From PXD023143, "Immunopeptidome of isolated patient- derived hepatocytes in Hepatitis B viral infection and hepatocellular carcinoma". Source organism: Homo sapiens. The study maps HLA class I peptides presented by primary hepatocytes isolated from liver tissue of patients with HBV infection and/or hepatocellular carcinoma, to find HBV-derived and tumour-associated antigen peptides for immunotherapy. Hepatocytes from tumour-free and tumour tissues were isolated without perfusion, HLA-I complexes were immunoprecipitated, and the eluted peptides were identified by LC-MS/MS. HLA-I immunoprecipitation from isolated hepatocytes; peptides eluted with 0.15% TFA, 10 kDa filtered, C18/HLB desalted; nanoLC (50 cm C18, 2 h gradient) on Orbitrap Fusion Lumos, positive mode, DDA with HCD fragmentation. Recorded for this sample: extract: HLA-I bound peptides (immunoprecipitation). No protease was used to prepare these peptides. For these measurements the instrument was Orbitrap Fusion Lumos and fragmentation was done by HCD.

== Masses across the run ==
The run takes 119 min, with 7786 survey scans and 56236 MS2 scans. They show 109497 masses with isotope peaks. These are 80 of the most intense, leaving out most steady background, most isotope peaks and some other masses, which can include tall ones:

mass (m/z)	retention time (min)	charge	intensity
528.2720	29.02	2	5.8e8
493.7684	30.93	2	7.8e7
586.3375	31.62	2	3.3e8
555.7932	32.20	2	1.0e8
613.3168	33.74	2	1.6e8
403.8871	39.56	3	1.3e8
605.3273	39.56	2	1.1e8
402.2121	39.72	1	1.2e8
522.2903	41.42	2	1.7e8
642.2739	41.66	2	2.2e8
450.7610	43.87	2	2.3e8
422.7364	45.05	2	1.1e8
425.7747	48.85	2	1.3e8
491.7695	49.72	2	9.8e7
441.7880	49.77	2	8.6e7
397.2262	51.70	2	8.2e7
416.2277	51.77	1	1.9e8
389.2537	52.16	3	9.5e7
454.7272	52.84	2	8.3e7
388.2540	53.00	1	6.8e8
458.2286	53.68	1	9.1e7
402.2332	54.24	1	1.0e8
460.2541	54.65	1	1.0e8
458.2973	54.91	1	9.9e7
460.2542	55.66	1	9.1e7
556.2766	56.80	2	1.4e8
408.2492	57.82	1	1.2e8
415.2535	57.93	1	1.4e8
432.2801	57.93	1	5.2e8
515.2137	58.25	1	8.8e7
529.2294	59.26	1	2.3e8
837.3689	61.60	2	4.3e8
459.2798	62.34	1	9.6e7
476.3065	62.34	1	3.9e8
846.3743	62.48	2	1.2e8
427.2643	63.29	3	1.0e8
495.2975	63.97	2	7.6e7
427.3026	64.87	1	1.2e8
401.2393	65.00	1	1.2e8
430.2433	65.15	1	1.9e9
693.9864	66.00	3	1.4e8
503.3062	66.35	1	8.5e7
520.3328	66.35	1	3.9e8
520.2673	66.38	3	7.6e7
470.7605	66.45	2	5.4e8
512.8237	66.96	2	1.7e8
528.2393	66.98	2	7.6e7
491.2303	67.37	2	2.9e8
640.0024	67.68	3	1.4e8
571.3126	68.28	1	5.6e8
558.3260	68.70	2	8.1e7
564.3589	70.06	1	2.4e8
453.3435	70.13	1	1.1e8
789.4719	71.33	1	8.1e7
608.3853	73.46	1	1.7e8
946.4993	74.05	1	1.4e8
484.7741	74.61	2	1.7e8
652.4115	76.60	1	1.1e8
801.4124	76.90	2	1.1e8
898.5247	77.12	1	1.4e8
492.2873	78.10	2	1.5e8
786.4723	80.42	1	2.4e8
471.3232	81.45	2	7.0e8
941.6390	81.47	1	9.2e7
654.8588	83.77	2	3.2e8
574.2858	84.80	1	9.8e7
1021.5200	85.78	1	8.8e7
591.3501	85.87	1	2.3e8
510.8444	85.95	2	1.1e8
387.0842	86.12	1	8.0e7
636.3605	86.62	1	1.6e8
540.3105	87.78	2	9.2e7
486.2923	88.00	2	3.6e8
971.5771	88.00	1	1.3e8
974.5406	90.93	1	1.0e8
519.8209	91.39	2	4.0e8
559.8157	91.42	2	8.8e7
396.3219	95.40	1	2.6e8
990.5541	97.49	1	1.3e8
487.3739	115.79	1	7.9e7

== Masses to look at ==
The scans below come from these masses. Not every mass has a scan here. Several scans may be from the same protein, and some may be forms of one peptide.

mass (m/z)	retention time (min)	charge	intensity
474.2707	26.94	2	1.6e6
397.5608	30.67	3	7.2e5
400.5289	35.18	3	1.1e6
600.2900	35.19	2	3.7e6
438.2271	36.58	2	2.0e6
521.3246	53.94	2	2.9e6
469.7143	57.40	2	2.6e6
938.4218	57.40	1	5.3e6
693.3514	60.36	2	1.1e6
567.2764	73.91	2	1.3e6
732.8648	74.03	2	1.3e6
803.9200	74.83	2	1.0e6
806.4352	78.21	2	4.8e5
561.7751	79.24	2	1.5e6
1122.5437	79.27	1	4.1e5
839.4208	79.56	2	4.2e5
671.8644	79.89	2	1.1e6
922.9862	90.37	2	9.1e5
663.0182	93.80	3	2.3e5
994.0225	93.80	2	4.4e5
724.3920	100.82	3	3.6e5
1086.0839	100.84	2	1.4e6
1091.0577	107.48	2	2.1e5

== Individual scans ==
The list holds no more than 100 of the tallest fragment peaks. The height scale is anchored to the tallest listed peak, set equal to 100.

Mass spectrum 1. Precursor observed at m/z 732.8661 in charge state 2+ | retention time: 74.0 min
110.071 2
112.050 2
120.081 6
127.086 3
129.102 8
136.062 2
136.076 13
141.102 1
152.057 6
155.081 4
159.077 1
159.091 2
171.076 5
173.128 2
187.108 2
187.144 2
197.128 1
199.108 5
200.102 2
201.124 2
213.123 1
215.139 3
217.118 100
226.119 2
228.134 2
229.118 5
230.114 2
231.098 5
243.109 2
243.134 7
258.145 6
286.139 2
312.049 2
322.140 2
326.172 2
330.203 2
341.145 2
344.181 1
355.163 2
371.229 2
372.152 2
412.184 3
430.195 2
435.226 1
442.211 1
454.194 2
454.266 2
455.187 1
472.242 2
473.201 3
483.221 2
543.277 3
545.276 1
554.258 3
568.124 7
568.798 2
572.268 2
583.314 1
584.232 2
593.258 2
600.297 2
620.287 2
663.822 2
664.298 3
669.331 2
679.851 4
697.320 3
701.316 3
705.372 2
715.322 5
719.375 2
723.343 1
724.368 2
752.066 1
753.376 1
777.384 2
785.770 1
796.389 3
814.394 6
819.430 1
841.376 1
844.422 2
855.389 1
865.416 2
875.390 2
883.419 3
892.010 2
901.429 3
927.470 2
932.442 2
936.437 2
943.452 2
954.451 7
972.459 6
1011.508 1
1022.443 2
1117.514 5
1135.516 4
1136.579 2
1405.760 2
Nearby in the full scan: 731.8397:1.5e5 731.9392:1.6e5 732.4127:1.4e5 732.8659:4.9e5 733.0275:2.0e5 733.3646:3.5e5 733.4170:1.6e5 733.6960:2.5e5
Assignments:
m/z 217.12: y2 +PT
m/z 330.20: y3 +I
m/z 865.42: y8
m/z 243.13: b2 +IE
m/z 344.18: b3 +T
m/z 472.24: b4 +Q
m/z 543.28: b5 +A
m/z 600.30: b6 +G
m/z 715.32: b7 +D
m/z 814.39: b8 +V
m/z 901.43: b9 +S
m/z 972.46: b10 +A
m/z 1135.52: b11 +Y
m/z 199.11: y2-H2O
m/z 326.17: b3-H2O
m/z 697.32: b7-H2O
m/z 796.39: b8-H2O
m/z 883.42: b9-H2O
m/z 954.45: b10-H2O
m/z 1117.51: b11-H2O
m/z 215.14: a2
m/z 159.08: internal-SA
m/z 187.11: internal-VS
m/z 200.10: internal-QA
m/z 230.11: internal-TQ
m/z 231.10: internal-ET
m/z 258.15: internal-VSA
m/z 322.14: internal-SAY
m/z 372.15: internal-QAGD
m/z 430.20: internal-ETQA
m/z 435.23: internal-SAYI
m/z 136.08: imm(Y)
First choice: IETQAGDVSAYIPT (0.99)
Protein: ATP synthase F(1) complex subunit alpha, mitochondrial (ATP5F1A, P25705)

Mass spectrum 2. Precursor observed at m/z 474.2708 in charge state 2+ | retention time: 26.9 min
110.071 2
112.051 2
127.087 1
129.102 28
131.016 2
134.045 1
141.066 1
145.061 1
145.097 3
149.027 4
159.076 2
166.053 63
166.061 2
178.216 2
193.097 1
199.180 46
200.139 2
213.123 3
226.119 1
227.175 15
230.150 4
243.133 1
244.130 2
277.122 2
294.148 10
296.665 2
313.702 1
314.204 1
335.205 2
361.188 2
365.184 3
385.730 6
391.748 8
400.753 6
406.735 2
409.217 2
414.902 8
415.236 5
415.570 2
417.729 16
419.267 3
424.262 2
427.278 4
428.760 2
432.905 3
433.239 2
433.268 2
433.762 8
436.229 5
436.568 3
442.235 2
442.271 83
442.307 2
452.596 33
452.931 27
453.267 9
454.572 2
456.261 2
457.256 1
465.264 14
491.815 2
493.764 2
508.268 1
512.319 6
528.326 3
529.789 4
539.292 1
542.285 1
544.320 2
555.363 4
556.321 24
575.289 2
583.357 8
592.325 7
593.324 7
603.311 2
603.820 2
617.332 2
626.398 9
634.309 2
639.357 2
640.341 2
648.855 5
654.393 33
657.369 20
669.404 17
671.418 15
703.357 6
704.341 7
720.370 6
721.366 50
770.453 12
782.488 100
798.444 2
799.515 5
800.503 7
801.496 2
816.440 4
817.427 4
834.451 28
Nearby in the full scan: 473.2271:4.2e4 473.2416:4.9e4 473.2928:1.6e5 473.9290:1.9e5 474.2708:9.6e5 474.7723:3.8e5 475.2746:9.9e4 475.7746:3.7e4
Assignments:
m/z 166.05: y1 +M[Oxidation]
m/z 294.15: y2 +K
m/z 365.18: y3 +A
m/z 592.33: y5 +RA
m/z 296.67: y5^2
m/z 721.37: y6 +E
m/z 361.19: y6^2
m/z 834.45: y7 +L
m/z 417.73: y7^2
m/z 227.18: b2 +LL
m/z 512.32: b4 +ER
m/z 583.36: b5 +A
m/z 654.39: b6 +A
m/z 782.49: b7 +K
m/z 391.75: b7^2
m/z 230.15: y2-CH4SO
m/z 277.12: y2-NH3
m/z 528.33: y5-CH4SO
m/z 657.37: y6-CH4SO
m/z 703.36: y6-H2O
m/z 704.34: y6-NH3
m/z 770.45: y7-CH4SO
m/z 816.44: y7-H2O
m/z 817.43: y7-NH3
m/z 385.73: y7-CH4SO^2
m/z 409.22: y7-NH3^2
m/z 199.18: a2
m/z 555.36: a5
m/z 626.40: a6
m/z 442.27: parent-CH4SO^2
m/z 465.26: parent-H2O^2
m/z 200.14: internal-AK
m/z 243.13: internal-LE
m/z 427.28: internal-RAAK
First choice: LLERAAKM[Oxidation] (0.99)
Protein: ATP synthase F(1) complex subunit alpha, mitochondrial (ATP5F1A, P25705)

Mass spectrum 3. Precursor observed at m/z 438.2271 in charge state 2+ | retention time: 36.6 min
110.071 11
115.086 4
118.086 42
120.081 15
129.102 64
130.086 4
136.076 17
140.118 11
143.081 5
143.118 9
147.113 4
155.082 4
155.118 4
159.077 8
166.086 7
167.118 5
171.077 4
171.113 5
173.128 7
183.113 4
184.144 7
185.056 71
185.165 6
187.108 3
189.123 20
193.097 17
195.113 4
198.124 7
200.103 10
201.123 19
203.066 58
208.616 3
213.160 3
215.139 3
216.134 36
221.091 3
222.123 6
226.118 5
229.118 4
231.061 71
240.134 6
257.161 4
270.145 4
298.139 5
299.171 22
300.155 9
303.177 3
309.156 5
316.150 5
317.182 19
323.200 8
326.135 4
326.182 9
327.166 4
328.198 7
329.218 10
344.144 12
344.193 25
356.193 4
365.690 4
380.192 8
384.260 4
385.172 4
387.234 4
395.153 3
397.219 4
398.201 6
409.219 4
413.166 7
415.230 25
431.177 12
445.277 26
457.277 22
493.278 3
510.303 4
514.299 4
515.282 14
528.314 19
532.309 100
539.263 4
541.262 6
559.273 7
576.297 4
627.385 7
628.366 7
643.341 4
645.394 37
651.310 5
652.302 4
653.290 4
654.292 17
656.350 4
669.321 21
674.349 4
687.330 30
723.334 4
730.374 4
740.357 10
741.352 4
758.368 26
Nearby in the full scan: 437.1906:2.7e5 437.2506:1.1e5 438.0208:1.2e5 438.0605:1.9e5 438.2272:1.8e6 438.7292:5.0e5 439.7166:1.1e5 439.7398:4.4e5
Assignments:
m/z 118.09: y1 +V
m/z 189.12: y2 +A
m/z 317.18: y3 +Q
m/z 445.28: y4 +K
m/z 532.31: y5 +S
m/z 645.39: y6 +L
m/z 323.20: y6^2
m/z 231.06: b2 +DD
m/z 344.14: b3 +L
m/z 431.18: b4 +S
m/z 559.27: b5 +K
m/z 687.33: b6 +Q
m/z 758.37: b7 +A
m/z 171.11: y2-H2O
m/z 299.17: y3-H2O
m/z 300.16: y3-NH3
m/z 514.30: y5-H2O
m/z 515.28: y5-NH3
m/z 627.39: y6-H2O
m/z 628.37: y6-NH3
m/z 326.14: b3-H2O
m/z 413.17: b4-H2O
m/z 541.26: b5-H2O
m/z 669.32: b6-H2O
m/z 740.36: b7-H2O
m/z 203.07: a2
m/z 316.15: a3
m/z 730.37: a7
m/z 173.13: internal-LS-CO
m/z 183.11: internal-LS-H2O
m/z 198.12: internal-SK-H2O
m/z 200.10: internal-QA
m/z 201.12: internal-LS
m/z 216.13: internal-SK
m/z 229.12: internal-DL
m/z 257.16: internal-KQ
m/z 326.18: internal-SKQ-H2O
m/z 328.20: internal-KQA
m/z 329.22: internal-LSK
m/z 344.19: internal-SKQ
m/z 415.23: internal-SKQA
m/z 457.28: internal-LSKQ
First choice: DDLSKQAV (0.99)
Protein: ATP synthase F(1) complex subunit alpha, mitochondrial (ATP5F1A, P25705)

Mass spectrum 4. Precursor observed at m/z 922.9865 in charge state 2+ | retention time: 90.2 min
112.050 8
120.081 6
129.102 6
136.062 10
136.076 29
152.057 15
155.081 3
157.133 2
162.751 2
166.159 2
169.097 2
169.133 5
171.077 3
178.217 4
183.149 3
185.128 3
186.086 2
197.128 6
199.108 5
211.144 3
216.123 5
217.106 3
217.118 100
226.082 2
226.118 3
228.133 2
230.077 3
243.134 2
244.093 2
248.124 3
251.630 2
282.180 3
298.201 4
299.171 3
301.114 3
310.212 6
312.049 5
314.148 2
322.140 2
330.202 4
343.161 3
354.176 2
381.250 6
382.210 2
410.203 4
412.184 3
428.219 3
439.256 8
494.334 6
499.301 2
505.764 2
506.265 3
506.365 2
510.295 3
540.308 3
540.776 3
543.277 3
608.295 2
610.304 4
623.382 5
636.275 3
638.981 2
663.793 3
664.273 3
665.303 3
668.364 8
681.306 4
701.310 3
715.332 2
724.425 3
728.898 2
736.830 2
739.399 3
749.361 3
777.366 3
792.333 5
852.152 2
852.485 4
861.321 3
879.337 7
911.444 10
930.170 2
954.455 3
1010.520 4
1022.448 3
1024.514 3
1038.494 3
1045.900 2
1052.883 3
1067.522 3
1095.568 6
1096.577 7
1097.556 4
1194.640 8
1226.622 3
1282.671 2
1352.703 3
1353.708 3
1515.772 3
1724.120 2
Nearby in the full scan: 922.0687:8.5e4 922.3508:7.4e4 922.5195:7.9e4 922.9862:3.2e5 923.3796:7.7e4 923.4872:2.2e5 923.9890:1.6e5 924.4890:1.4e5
Compared with scan 1, the neutral mass is about 380.24 Da heavier. Shared peaks include scan 1's y2 and y3. Shifted by that mass: that scan's b2 to 623.38 (b6 here), b3 to 724.43 (b7 here), b4 to 852.49 (b8 here), b7 to 1095.57 (b11 here), b8 to 1194.64 (b12 here).
Assignments:
m/z 217.12: y2 +PT
m/z 330.20: y3 +I
m/z 185.13: b2 +AL
m/z 282.18: b3 +P
m/z 381.25: b4 +V
m/z 494.33: b5 +I
m/z 623.38: b6 +E
m/z 724.43: b7 +T
m/z 852.49: b8 +Q
m/z 1095.57: b11 +AGD
m/z 1194.64: b12 +V
m/z 1352.70: b14 +SA
m/z 1515.77: b15 +Y
m/z 199.11: y2-H2O
m/z 157.13: a2
m/z 244.09: internal-AGD
m/z 310.21: internal-LPV
m/z 322.14: internal-SAY
m/z 343.16: internal-AGDV
m/z 439.26: internal-PVIE
m/z 668.36: internal-PVIETQ
m/z 136.08: imm(Y)
m/z 1096.58: b11+i
m/z 1353.71: b14+i
First choice: ALPVIETQAGDVSAYIPT (0.99)
Protein: ATP synthase F(1) complex subunit alpha, mitochondrial (ATP5F1A, P25705)

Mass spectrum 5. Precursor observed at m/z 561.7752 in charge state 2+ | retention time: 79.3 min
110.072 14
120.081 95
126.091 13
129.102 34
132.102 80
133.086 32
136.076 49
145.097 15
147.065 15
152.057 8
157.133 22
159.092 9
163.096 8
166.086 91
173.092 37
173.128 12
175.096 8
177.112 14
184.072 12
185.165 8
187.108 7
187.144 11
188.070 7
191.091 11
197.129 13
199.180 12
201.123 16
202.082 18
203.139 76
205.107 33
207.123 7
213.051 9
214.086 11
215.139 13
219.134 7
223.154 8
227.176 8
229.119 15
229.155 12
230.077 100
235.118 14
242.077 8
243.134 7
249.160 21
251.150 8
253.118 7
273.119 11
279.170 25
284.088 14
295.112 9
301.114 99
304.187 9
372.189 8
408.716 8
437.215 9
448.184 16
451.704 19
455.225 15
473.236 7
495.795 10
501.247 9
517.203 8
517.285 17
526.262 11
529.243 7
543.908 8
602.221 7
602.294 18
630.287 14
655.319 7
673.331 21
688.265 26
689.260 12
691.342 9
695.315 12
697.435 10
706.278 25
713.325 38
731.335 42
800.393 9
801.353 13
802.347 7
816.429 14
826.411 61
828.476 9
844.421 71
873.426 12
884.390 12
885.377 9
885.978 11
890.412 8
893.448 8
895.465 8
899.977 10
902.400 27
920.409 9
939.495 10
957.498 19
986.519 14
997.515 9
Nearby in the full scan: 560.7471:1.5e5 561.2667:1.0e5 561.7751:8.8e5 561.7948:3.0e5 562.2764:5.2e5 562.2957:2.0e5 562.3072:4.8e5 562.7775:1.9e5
Assignments:
m/z 132.10: y1 +L
m/z 203.14: y2 +A
m/z 304.19: y3 +T
m/z 230.08: b2 +ND
m/z 301.11: b3 +A
m/z 448.18: b4 +F
m/z 706.28: b8
m/z 920.41: b10 +LT
m/z 213.05: b2-NH3
m/z 284.09: b3-NH3
m/z 602.22: b7-NH3
m/z 688.27: b8-H2O
m/z 801.35: b9-H2O
m/z 902.40: b10-H2O
m/z 202.08: a2
m/z 273.12: a3
m/z 120.08: imm(F)
First choice: NDAFGGGSLTAL (0.99)
Protein: ATP synthase F(1) complex subunit alpha, mitochondrial (ATP5F1A, P25705)

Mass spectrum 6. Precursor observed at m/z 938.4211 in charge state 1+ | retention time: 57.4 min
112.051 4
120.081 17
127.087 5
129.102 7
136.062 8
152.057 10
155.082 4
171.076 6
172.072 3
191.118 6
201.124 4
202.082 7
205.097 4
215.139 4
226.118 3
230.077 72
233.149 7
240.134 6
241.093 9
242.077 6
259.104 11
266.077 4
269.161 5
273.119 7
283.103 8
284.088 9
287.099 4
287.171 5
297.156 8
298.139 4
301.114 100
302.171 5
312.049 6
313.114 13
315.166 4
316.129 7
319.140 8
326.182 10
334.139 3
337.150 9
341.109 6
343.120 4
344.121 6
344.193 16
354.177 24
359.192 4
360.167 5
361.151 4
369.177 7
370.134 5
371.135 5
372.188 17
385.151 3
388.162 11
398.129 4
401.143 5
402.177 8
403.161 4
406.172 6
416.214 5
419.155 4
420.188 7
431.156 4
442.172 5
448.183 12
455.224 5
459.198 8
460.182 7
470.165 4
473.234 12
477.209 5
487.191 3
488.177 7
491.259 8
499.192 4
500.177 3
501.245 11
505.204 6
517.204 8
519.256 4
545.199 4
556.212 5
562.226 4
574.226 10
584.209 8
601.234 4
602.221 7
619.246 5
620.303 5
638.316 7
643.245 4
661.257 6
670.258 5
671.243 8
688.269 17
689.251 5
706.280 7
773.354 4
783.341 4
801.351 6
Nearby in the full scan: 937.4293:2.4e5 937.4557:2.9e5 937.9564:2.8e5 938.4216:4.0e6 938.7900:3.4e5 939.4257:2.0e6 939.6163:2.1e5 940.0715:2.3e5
Relative to scan 5, this peptide measures about 184.12 Da lighter. Recurring here: that scan's b2, b3, b4 and b8.
Assignments:
m/z 233.15: y2 +LT
m/z 638.32: y7
m/z 230.08: b2 +ND
m/z 301.11: b3 +A
m/z 448.18: b4 +F
m/z 505.20: b5 +G
m/z 562.23: b6 +G
m/z 619.25: b7 +G
m/z 706.28: b8 +S
m/z 215.14: y2-H2O
m/z 302.17: y3-H2O
m/z 359.19: y4-H2O
m/z 416.21: y5-H2O
m/z 473.23: y6-H2O
m/z 620.30: y7-H2O
m/z 487.19: b5-H2O
m/z 488.18: b5-NH3
m/z 545.20: b6-NH3
m/z 601.23: b7-H2O
m/z 602.22: b7-NH3
m/z 688.27: b8-H2O
m/z 689.25: b8-NH3
m/z 801.35: b9-H2O
m/z 202.08: a2
m/z 273.12: a3
m/z 420.19: a4
m/z 477.21: a5
m/z 172.07: internal-GGG
m/z 259.10: internal-GGGS
m/z 315.17: internal-GGSL
m/z 319.14: internal-FGGG
m/z 334.14: internal-DAF
m/z 120.08: imm(F)
First choice: NDAFGGGSLT (0.99)
Protein: ATP synthase F(1) complex subunit alpha, mitochondrial (ATP5F1A, P25705)

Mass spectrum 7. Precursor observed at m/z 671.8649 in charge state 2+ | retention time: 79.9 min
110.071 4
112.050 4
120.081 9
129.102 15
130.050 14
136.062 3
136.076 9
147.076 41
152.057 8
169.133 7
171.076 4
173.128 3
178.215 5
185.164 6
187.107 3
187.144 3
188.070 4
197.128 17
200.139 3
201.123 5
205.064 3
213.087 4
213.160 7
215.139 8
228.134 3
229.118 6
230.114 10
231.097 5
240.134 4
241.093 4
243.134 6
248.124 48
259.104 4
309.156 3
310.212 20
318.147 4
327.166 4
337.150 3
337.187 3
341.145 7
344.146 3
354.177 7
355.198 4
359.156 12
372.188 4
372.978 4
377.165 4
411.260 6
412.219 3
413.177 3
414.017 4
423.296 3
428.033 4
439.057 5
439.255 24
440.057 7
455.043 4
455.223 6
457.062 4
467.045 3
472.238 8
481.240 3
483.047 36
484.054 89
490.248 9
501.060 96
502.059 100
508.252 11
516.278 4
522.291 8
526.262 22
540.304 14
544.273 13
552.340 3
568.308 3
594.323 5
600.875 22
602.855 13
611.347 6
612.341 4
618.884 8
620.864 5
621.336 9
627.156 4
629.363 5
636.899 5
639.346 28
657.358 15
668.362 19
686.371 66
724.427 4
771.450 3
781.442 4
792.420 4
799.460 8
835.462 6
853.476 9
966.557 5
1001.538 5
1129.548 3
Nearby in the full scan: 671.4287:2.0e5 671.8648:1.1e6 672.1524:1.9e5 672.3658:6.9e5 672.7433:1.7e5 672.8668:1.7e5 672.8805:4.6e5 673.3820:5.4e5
Assignments:
m/z 147.08: y1 +Q
m/z 248.12: y2 +T
m/z 377.17: y3 +E
m/z 490.25: y4 +I
m/z 686.37: y6 +PV
m/z 799.46: y7 +L
m/z 259.10: b4
m/z 372.19: b5 +L
m/z 544.27: b7 +TA
m/z 657.36: b8 +L
m/z 853.48: b10 +PV
m/z 966.56: b11 +I
m/z 130.05: y1-NH3
m/z 230.11: y2-H2O
m/z 231.10: y2-NH3
m/z 359.16: y3-H2O
m/z 472.24: y4-H2O
m/z 668.36: y6-H2O
m/z 781.44: y7-H2O
m/z 241.09: b4-H2O
m/z 354.18: b5-H2O
m/z 455.22: b6-H2O
m/z 526.26: b7-H2O
m/z 639.35: b8-H2O
m/z 835.46: b10-H2O
m/z 516.28: a7
m/z 629.36: a8
m/z 310.21: internal-LPV
m/z 423.30: internal-LPVI
m/z 439.26: internal-PVIE
m/z 540.30: internal-PVIET
First choice: GGGSLTALPVIETQ (0.99)
Protein: ATP synthase F(1) complex subunit alpha, mitochondrial (ATP5F1A, P25705)

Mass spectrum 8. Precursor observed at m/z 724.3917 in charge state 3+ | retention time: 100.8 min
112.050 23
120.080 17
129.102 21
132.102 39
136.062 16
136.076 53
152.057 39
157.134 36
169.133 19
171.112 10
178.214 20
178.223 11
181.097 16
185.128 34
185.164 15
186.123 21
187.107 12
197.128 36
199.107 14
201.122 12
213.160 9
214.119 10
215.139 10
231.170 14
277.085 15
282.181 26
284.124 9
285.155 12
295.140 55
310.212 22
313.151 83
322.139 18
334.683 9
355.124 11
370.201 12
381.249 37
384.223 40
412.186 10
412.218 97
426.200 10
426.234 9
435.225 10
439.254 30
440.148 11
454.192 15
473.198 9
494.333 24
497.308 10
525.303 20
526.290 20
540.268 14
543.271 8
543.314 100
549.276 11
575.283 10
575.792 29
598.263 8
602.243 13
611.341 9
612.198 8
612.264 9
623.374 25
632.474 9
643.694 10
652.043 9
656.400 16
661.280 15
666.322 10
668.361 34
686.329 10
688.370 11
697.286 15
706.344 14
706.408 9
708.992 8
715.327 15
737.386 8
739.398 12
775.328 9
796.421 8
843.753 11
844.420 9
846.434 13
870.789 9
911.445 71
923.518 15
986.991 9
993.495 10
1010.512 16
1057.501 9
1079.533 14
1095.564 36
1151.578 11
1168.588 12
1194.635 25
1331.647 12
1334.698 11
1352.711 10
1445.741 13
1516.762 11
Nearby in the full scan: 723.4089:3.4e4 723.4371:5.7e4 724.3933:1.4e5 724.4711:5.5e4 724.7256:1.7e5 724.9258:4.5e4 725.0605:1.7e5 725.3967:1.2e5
Against scan 4, this peptide measures about 326.19 Da heavier. Shared peaks include scan 4's b2, b3, b4, b5, b6, b11, b12 and b14. Moved by the same mass: that scan's y2 to 543.31 (y5 here), y3 to 656.40 (y6 here).
Assignments:
m/z 132.10: y1 +I
m/z 231.17: y2 +V
m/z 543.31: y5 +PTN
m/z 656.40: y6 +I
m/z 185.13: b2 +AL
m/z 282.18: b3 +P
m/z 381.25: b4 +V
m/z 494.33: b5 +I
m/z 623.37: b6 +E
m/z 923.52: b9 +TQA
m/z 1095.56: b11 +GD
m/z 1194.64: b12 +V
m/z 1352.71: b14 +SA
m/z 213.16: y2-H2O
m/z 525.30: y5-H2O
m/z 526.29: y5-NH3
m/z 706.41: b7-H2O
m/z 1334.70: b14-H2O
m/z 157.13: a2
m/z 295.14: internal-PTN-H2O
m/z 310.21: internal-LPV
m/z 313.15: internal-PTN
m/z 322.14: internal-SAY
m/z 412.22: internal-PTNV
m/z 426.23: internal-IPTN
m/z 435.23: internal-SAYI
m/z 439.25: internal-PVIE
m/z 668.36: internal-PVIETQ
m/z 136.08: imm(Y)
First choice: ALPVIETQAGDVSAYIPTNVI (0.99)
Protein: ATP synthase F(1) complex subunit alpha, mitochondrial (ATP5F1A, P25705)

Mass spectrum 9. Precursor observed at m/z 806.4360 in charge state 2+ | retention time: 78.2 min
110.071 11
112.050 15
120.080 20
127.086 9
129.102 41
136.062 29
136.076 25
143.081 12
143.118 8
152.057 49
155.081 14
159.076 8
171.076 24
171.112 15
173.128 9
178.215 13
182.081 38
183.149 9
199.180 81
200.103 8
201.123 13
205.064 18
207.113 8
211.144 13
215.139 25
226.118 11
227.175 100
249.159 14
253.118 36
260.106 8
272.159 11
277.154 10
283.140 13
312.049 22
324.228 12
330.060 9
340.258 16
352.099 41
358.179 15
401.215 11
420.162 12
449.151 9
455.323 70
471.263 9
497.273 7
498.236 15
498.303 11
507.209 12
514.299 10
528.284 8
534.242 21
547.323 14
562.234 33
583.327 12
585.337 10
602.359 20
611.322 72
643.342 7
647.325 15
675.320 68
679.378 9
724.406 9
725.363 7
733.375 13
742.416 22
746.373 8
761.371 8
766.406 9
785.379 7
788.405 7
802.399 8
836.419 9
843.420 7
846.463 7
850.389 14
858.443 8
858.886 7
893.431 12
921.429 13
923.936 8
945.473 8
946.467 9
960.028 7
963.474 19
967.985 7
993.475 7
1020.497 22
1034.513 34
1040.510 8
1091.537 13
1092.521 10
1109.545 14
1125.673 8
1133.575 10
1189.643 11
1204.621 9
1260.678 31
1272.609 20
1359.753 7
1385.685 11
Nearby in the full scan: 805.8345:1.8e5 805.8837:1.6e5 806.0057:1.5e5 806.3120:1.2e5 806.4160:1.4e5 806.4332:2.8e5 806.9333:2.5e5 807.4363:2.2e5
Assignments:
m/z 182.08: y1 +Y
m/z 253.12: y2 +A
m/z 679.38: y6
m/z 766.41: y7 +S
m/z 1109.55: y10 +DDL
m/z 1272.61: y11 +Y
m/z 1385.69: y12 +I
m/z 227.18: b2 +LI
m/z 340.26: b3 +I
m/z 733.38: b6 +YDD
m/z 846.46: b7 +L
m/z 1189.64: b10 +SKQ
m/z 1260.68: b11 +A
m/z 1359.75: b12 +V
m/z 1091.54: y10-H2O
m/z 1092.52: y10-NH3
m/z 199.18: a2
m/z 507.21: internal-IYDD
m/z 136.08: imm(Y)
First choice: LIIYDDLSKQAVAY (0.99)
Protein: ATP synthase F(1) complex subunit alpha, mitochondrial (ATP5F1A, P25705)

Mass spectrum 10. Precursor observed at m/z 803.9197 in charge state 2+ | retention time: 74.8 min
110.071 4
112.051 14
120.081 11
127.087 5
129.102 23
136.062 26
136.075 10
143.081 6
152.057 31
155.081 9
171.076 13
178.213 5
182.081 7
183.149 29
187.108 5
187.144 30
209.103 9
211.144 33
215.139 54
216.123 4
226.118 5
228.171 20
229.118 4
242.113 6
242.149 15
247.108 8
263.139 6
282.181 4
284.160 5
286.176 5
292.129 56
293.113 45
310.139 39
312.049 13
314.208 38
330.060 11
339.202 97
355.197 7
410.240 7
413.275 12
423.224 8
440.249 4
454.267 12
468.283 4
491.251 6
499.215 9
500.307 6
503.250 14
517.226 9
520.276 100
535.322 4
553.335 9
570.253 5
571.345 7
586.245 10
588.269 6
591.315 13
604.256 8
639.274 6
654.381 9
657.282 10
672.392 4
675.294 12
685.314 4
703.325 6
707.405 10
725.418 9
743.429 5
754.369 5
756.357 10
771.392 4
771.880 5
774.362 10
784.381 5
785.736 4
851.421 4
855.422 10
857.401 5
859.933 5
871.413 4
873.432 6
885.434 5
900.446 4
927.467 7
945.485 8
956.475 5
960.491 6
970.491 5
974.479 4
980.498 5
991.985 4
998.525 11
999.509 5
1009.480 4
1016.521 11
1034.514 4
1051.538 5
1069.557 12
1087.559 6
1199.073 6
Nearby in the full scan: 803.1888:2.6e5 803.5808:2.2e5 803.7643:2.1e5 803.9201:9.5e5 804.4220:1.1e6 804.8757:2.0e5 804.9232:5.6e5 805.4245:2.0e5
Assignments:
m/z 182.08: y1 +Y
m/z 310.14: y2 +Q
m/z 423.22: y3 +L
m/z 520.28: y4 +P
m/z 591.32: y5 +A
m/z 215.14: b2 +TI
m/z 314.21: b3 +V
m/z 413.28: b4 +V
m/z 500.31: b5 +S
m/z 571.35: b6 +A
m/z 672.39: b7 +T
m/z 743.43: b8 +A
m/z 945.49: b10 +SD
m/z 1016.52: b11 +A
m/z 1087.56: b12 +A
m/z 292.13: y2-H2O
m/z 293.11: y2-NH3
m/z 503.25: y4-NH3
m/z 553.34: b6-H2O
m/z 654.38: b7-H2O
m/z 725.42: b8-H2O
m/z 1069.56: b12-H2O
m/z 187.14: a2
m/z 282.18: internal-APL
m/z 286.18: internal-VVS
m/z 339.20: internal-PLQ
m/z 410.24: internal-APLQ
m/z 136.08: imm(Y)
First choice: TIVVSATASDAAPLQY (0.99)
Protein: ATP synthase F(1) complex subunit alpha, mitochondrial (ATP5F1A, P25705)

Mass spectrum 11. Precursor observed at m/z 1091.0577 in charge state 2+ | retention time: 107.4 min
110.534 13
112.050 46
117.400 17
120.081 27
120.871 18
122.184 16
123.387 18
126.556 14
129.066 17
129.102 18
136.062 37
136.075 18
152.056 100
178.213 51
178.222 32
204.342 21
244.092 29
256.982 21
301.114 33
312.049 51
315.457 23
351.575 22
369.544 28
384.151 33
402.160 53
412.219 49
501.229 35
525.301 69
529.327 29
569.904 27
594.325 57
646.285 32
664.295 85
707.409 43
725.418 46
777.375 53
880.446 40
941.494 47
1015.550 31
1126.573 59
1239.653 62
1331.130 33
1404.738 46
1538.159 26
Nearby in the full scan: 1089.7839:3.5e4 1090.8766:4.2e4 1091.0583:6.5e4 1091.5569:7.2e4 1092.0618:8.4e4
Assignments:
m/z 880.45: y8
m/z 1404.74: y13
m/z 129.07: b2 +AG
m/z 244.09: b3 +D
m/z 501.23: b6 +VSA
m/z 664.30: b7 +Y
m/z 777.38: b8 +I
m/z 646.29: b7-H2O
m/z 301.11: internal-DGQ
m/z 402.16: internal-TDGQ
m/z 412.22: internal-PTNV
m/z 525.30: internal-PTNVI
m/z 120.08: imm(F)
m/z 136.08: imm(Y)
First choice: AGDVSAYIPTNVISITDGQIF (0.90)
Protein: ATP synthase F(1) complex subunit alpha, mitochondrial (ATP5F1A, P25705)

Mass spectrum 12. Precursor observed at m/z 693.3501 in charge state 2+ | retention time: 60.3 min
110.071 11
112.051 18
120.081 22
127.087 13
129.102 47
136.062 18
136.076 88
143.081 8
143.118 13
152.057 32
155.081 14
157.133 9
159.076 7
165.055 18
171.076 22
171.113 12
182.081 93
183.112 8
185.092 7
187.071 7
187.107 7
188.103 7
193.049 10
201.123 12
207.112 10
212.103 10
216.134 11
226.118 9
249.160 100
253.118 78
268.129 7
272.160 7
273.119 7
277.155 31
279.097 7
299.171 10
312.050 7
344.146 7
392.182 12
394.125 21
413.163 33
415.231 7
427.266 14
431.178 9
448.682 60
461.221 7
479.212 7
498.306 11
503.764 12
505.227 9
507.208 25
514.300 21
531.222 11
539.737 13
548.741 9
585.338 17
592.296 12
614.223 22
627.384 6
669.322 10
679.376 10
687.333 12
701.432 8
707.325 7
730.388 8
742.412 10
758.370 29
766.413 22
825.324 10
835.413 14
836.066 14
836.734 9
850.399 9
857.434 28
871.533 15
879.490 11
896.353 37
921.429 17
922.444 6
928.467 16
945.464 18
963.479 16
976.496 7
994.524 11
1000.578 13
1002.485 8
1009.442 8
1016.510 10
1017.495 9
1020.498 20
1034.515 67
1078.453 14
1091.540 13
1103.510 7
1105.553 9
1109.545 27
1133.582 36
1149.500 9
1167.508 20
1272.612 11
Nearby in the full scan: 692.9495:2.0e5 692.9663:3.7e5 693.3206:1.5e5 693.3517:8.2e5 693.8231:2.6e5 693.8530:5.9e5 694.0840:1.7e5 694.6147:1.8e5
Compared with scan 9, the neutral mass is about 226.17 Da lighter. Recurring here: scan 9's y1, y2, y6, y7, y10 and y11. Moved by the same mass: that scan's b6 to 507.21 (b4 here), b10 to 963.48 (b8 here), b11 to 1034.52 (b9 here), b12 to 1133.58 (b10 here).
Assignments:
m/z 182.08: y1 +Y
m/z 253.12: y2 +A
m/z 679.38: y6
m/z 766.41: y7 +S
m/z 879.49: y8 +L
m/z 994.52: y9 +D
m/z 1109.55: y10 +D
m/z 1272.61: y11 +Y
m/z 277.16: b2 +IY
m/z 392.18: b3 +D
m/z 507.21: b4 +D
m/z 707.33: b6 +LS
m/z 835.41: b7 +K
m/z 963.48: b8 +Q
m/z 1034.52: b9 +A
m/z 1133.58: b10 +V
m/z 1091.54: y10-H2O
m/z 945.46: b8-H2O
m/z 1016.51: b9-H2O
m/z 1017.50: b9-NH3
m/z 249.16: a2
m/z 479.21: a4
m/z 143.12: internal-AV-CO
m/z 171.11: internal-AV
m/z 183.11: internal-LS-H2O
m/z 201.12: internal-LS
m/z 216.13: internal-SK
m/z 279.10: internal-YD
m/z 299.17: internal-QAV
m/z 344.15: internal-DDL
m/z 394.13: internal-YDD
m/z 415.23: internal-SKQA
m/z 427.27: internal-KQAV
m/z 431.18: internal-DDLS
m/z 136.08: imm(Y)
First choice: IYDDLSKQAVAY (0.99)
Protein: ATP synthase F(1) complex subunit alpha, mitochondrial (ATP5F1A, P25705)

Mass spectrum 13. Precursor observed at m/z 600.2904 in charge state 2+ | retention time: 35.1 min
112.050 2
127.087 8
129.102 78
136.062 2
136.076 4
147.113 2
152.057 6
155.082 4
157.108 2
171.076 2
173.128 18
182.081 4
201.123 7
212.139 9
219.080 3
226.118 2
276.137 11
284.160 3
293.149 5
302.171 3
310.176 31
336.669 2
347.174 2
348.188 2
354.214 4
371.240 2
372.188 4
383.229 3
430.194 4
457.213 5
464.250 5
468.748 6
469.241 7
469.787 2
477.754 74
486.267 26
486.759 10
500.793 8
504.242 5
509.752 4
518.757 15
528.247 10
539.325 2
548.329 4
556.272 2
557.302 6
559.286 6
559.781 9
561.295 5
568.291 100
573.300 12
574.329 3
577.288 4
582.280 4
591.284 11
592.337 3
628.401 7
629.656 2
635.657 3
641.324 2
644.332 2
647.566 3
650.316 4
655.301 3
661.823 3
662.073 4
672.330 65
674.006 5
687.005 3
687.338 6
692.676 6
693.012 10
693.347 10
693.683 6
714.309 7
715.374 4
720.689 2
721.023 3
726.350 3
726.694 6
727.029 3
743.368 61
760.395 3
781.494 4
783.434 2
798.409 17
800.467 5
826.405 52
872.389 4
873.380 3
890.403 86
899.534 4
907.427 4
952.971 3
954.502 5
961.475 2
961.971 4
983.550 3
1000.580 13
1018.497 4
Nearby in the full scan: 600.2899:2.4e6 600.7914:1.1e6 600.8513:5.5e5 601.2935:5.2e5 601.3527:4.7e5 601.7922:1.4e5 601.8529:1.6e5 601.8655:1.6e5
Assignments:
m/z 182.08: y1 +Y
m/z 310.18: y2 +K
m/z 457.21: y3 +M[Oxidation]
m/z 528.25: y4 +A
m/z 714.31: y6 +AD
m/z 371.24: b3 +RLT
m/z 486.27: b4 +D
m/z 557.30: b5 +A
m/z 672.33: b6 +D
m/z 336.67: b6^2
m/z 743.37: b7 +A
m/z 372.19: b7^2
m/z 890.40: b8 +M[Oxidation]
m/z 1018.50: b9 +K
m/z 509.75: b9^2
m/z 293.15: y2-NH3
m/z 464.25: y4-CH4SO
m/z 650.32: y6-CH4SO
m/z 354.21: b3-NH3
m/z 469.24: b4-NH3
m/z 655.30: b6-NH3
m/z 826.41: b8-CH4SO
m/z 872.39: b8-H2O
m/z 873.38: b8-NH3
m/z 954.50: b9-CH4SO
m/z 644.33: a6
m/z 715.37: a7
m/z 568.29: parent-CH4SO^2
m/z 591.28: parent-H2O^2
m/z 347.17: internal-AM[Oxidation]K
m/z 136.08: imm(Y)
First choice: RLTDADAM[Oxidation]KY (0.99)
Protein: ATP synthase F(1) complex subunit alpha, mitochondrial (ATP5F1A, P25705)

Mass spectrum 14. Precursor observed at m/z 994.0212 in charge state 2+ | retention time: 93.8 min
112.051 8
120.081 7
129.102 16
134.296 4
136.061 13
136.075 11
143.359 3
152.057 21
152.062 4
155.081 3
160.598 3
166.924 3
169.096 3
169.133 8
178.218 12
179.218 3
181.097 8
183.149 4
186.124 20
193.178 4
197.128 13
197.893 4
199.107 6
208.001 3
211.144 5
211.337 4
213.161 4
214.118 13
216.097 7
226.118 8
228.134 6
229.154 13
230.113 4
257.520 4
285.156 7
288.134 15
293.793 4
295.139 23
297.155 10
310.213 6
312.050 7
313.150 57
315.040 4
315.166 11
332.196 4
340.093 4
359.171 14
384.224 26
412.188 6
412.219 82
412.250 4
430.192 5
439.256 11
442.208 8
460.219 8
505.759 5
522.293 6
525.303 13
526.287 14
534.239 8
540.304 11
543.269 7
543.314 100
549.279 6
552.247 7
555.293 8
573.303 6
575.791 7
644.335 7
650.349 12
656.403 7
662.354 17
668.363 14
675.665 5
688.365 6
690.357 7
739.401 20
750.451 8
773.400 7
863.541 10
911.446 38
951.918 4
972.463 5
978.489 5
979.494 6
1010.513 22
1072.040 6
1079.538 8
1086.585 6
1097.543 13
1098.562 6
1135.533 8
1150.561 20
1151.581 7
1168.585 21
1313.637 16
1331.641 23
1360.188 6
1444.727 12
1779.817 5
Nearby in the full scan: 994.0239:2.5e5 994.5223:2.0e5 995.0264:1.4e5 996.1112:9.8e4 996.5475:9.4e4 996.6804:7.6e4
Relative to scan 8, this peptide measures about 184.13 Da lighter. The peaks in common include that scan's y5 and y6. Shifted by that mass: scan 8's b4 to 197.13 (b2 here), b5 to 310.21 (b3 here), b6 to 439.26 (b4 here), b9 to 739.40 (b7 here), b11 to 911.45 (b9 here).
Assignments:
m/z 543.31: y5
m/z 656.40: y6 +I
m/z 197.13: b2 +PV
m/z 310.21: b3 +I
m/z 439.26: b4 +E
m/z 540.30: b5 +T
m/z 668.36: b6 +Q
m/z 739.40: b7 +A
m/z 911.45: b9 +GD
m/z 1010.51: b10 +V
m/z 1097.54: b11 +S
m/z 1168.59: b12 +A
m/z 1331.64: b13 +Y
m/z 1444.73: b14 +I
m/z 213.16: y2-H2O
m/z 525.30: y5-H2O
m/z 526.29: y5-NH3
m/z 522.29: b5-H2O
m/z 650.35: b6-H2O
m/z 1079.54: b11-H2O
m/z 1150.56: b12-H2O
m/z 1313.64: b13-H2O
m/z 169.13: a2
m/z 295.14: internal-PTN-H2O
m/z 297.16: internal-TNV-H2O
m/z 313.15: internal-PTN
m/z 315.17: internal-TNV
m/z 412.22: internal-PTNV
m/z 430.19: internal-ETQA
m/z 136.08: imm(Y)
First choice: PVIETQAGDVSAYIPTNVI (0.99)
Protein: ATP synthase F(1) complex subunit alpha, mitochondrial (ATP5F1A, P25705)

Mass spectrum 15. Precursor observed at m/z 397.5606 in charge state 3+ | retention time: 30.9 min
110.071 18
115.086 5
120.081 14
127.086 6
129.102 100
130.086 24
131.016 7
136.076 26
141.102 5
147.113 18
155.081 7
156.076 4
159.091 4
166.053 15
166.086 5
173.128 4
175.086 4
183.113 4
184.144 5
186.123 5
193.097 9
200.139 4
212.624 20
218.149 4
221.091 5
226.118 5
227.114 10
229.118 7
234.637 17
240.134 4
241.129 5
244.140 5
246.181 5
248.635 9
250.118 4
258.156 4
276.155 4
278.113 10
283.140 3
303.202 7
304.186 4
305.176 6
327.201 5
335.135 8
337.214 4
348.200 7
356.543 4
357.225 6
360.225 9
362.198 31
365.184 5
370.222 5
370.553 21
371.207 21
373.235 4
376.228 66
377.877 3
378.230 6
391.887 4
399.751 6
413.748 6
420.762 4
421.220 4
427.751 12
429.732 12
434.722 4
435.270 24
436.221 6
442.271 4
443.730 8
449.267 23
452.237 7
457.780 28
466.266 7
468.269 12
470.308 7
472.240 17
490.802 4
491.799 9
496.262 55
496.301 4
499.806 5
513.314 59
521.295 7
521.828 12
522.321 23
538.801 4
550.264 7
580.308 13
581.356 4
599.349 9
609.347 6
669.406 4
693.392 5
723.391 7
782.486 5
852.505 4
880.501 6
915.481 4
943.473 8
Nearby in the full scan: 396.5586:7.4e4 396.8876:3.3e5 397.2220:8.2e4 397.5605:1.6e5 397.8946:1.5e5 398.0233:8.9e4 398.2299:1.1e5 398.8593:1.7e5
Against scan 2, the neutral mass is about 243.13 Da heavier. Recurring here: that scan's y1 and y3. Shifted by that mass, divided by the ion's charge: that scan's b2 to 470.31 (b4 here), b7^2 to 513.31 (b9^2 here).
Assignments:
m/z 166.05: y1 +M[Oxidation]
m/z 365.18: y3 +AK
m/z 436.22: y4 +A
m/z 244.14: b2 +SR
m/z 357.23: b3 +L
m/z 470.31: b4 +L
m/z 599.35: b5 +E
m/z 378.23: b6^2 +R
m/z 413.75: b7^2 +A
m/z 449.27: b8^2 +A
m/z 513.31: b9^2 +K
m/z 227.11: b2-NH3
m/z 880.50: b8-NH3
m/z 376.23: parent-CH4SO^3
m/z 391.89: parent-NH3^3
First choice: SRLLERAAKM[Oxidation] (0.99)
Protein: ATP synthase F(1) complex subunit alpha, mitochondrial (ATP5F1A, P25705)

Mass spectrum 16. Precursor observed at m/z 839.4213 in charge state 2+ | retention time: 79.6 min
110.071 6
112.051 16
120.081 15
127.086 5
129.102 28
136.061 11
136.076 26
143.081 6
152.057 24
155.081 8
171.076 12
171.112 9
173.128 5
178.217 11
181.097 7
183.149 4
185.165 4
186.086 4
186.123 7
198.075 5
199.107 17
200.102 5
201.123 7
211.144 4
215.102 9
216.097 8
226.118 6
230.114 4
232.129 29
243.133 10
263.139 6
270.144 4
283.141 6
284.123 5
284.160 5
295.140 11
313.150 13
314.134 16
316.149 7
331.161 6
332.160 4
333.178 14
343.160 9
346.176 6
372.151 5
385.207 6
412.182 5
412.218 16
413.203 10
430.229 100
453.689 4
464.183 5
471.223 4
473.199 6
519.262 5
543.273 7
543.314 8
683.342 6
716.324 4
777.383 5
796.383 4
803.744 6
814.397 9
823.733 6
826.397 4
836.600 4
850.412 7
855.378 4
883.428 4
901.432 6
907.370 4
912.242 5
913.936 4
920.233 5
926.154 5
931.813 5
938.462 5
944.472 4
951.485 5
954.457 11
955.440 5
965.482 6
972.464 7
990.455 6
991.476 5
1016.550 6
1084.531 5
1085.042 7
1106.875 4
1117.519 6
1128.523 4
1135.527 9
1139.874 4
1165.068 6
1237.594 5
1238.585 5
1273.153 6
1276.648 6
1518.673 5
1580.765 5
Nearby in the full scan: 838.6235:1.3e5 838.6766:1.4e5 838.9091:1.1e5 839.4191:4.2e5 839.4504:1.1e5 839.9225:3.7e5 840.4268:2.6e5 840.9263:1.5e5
Against scan 1, this peptide measures about 213.11 Da heavier. The peaks in common include that scan's b2, b5, b8, b9, b10 and b11. Moved by the same mass: that scan's y2 to 430.23 (y4 here), y3 to 543.31 (y5 here).
Assignments:
m/z 232.13: y2 +NV
m/z 333.18: y3 +T
m/z 430.23: y4 +P
m/z 543.31: y5 +I
m/z 243.13: b2 +IE
m/z 543.27: b5 +TQA
m/z 814.40: b8 +GDV
m/z 901.43: b9 +S
m/z 972.46: b10 +A
m/z 1135.53: b11 +Y
m/z 215.10: y2-NH3
m/z 316.15: y3-NH3
m/z 412.22: y4-H2O
m/z 413.20: y4-NH3
m/z 796.38: b8-H2O
m/z 954.46: b10-H2O
m/z 955.44: b10-NH3
m/z 1117.52: b11-H2O
m/z 944.47: a10
m/z 295.14: internal-PTN-H2O
m/z 313.15: internal-PTN
m/z 343.16: internal-AGDV
m/z 372.15: internal-QAGD
m/z 136.08: imm(Y)
First choice: IETQAGDVSAYIPTNV (0.99)
Protein: ATP synthase F(1) complex subunit alpha, mitochondrial (ATP5F1A, P25705)

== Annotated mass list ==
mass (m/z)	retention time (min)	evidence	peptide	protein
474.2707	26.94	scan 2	LLERAAKM[Oxidation]	ATP5F1A
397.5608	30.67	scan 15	SRLLERAAKM[Oxidation]	ATP5F1A
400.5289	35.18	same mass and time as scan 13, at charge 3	RLTDADAM[Oxidation]KY	ATP5F1A
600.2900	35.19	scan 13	RLTDADAM[Oxidation]KY	ATP5F1A
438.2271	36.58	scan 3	DDLSKQAV	ATP5F1A
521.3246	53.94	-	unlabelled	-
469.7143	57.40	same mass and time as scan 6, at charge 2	NDAFGGGSLT	ATP5F1A
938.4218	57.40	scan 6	NDAFGGGSLT	ATP5F1A
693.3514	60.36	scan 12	IYDDLSKQAVAY	ATP5F1A
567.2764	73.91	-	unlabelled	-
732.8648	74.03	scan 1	IETQAGDVSAYIPT	ATP5F1A
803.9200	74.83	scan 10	TIVVSATASDAAPLQY	ATP5F1A
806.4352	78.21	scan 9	LIIYDDLSKQAVAY	ATP5F1A
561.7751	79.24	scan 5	NDAFGGGSLTAL	ATP5F1A
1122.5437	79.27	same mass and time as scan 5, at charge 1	NDAFGGGSLTAL	ATP5F1A
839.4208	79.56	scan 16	IETQAGDVSAYIPTNV	ATP5F1A
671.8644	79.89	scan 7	GGGSLTALPVIETQ	ATP5F1A
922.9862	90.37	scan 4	ALPVIETQAGDVSAYIPT	ATP5F1A
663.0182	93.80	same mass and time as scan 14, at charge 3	PVIETQAGDVSAYIPTNVI	ATP5F1A
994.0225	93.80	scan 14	PVIETQAGDVSAYIPTNVI	ATP5F1A
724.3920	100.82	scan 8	ALPVIETQAGDVSAYIPTNVI	ATP5F1A
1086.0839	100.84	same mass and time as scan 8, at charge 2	ALPVIETQAGDVSAYIPTNVI	ATP5F1A
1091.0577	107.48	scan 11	AGDVSAYIPTNVISITDGQIF	ATP5F1A

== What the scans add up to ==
- Scans 1, 2, 3, 4, 5, 6, 7, 8, 9, 10, 11, 12, 13, 14, 15 and 16: 16 peptides of ATP synthase F(1) complex subunit alpha, mitochondrial (ATP5F1A, P25705). These scans cover residues 262-287, 308-321 and 346-394 of its 553 residues.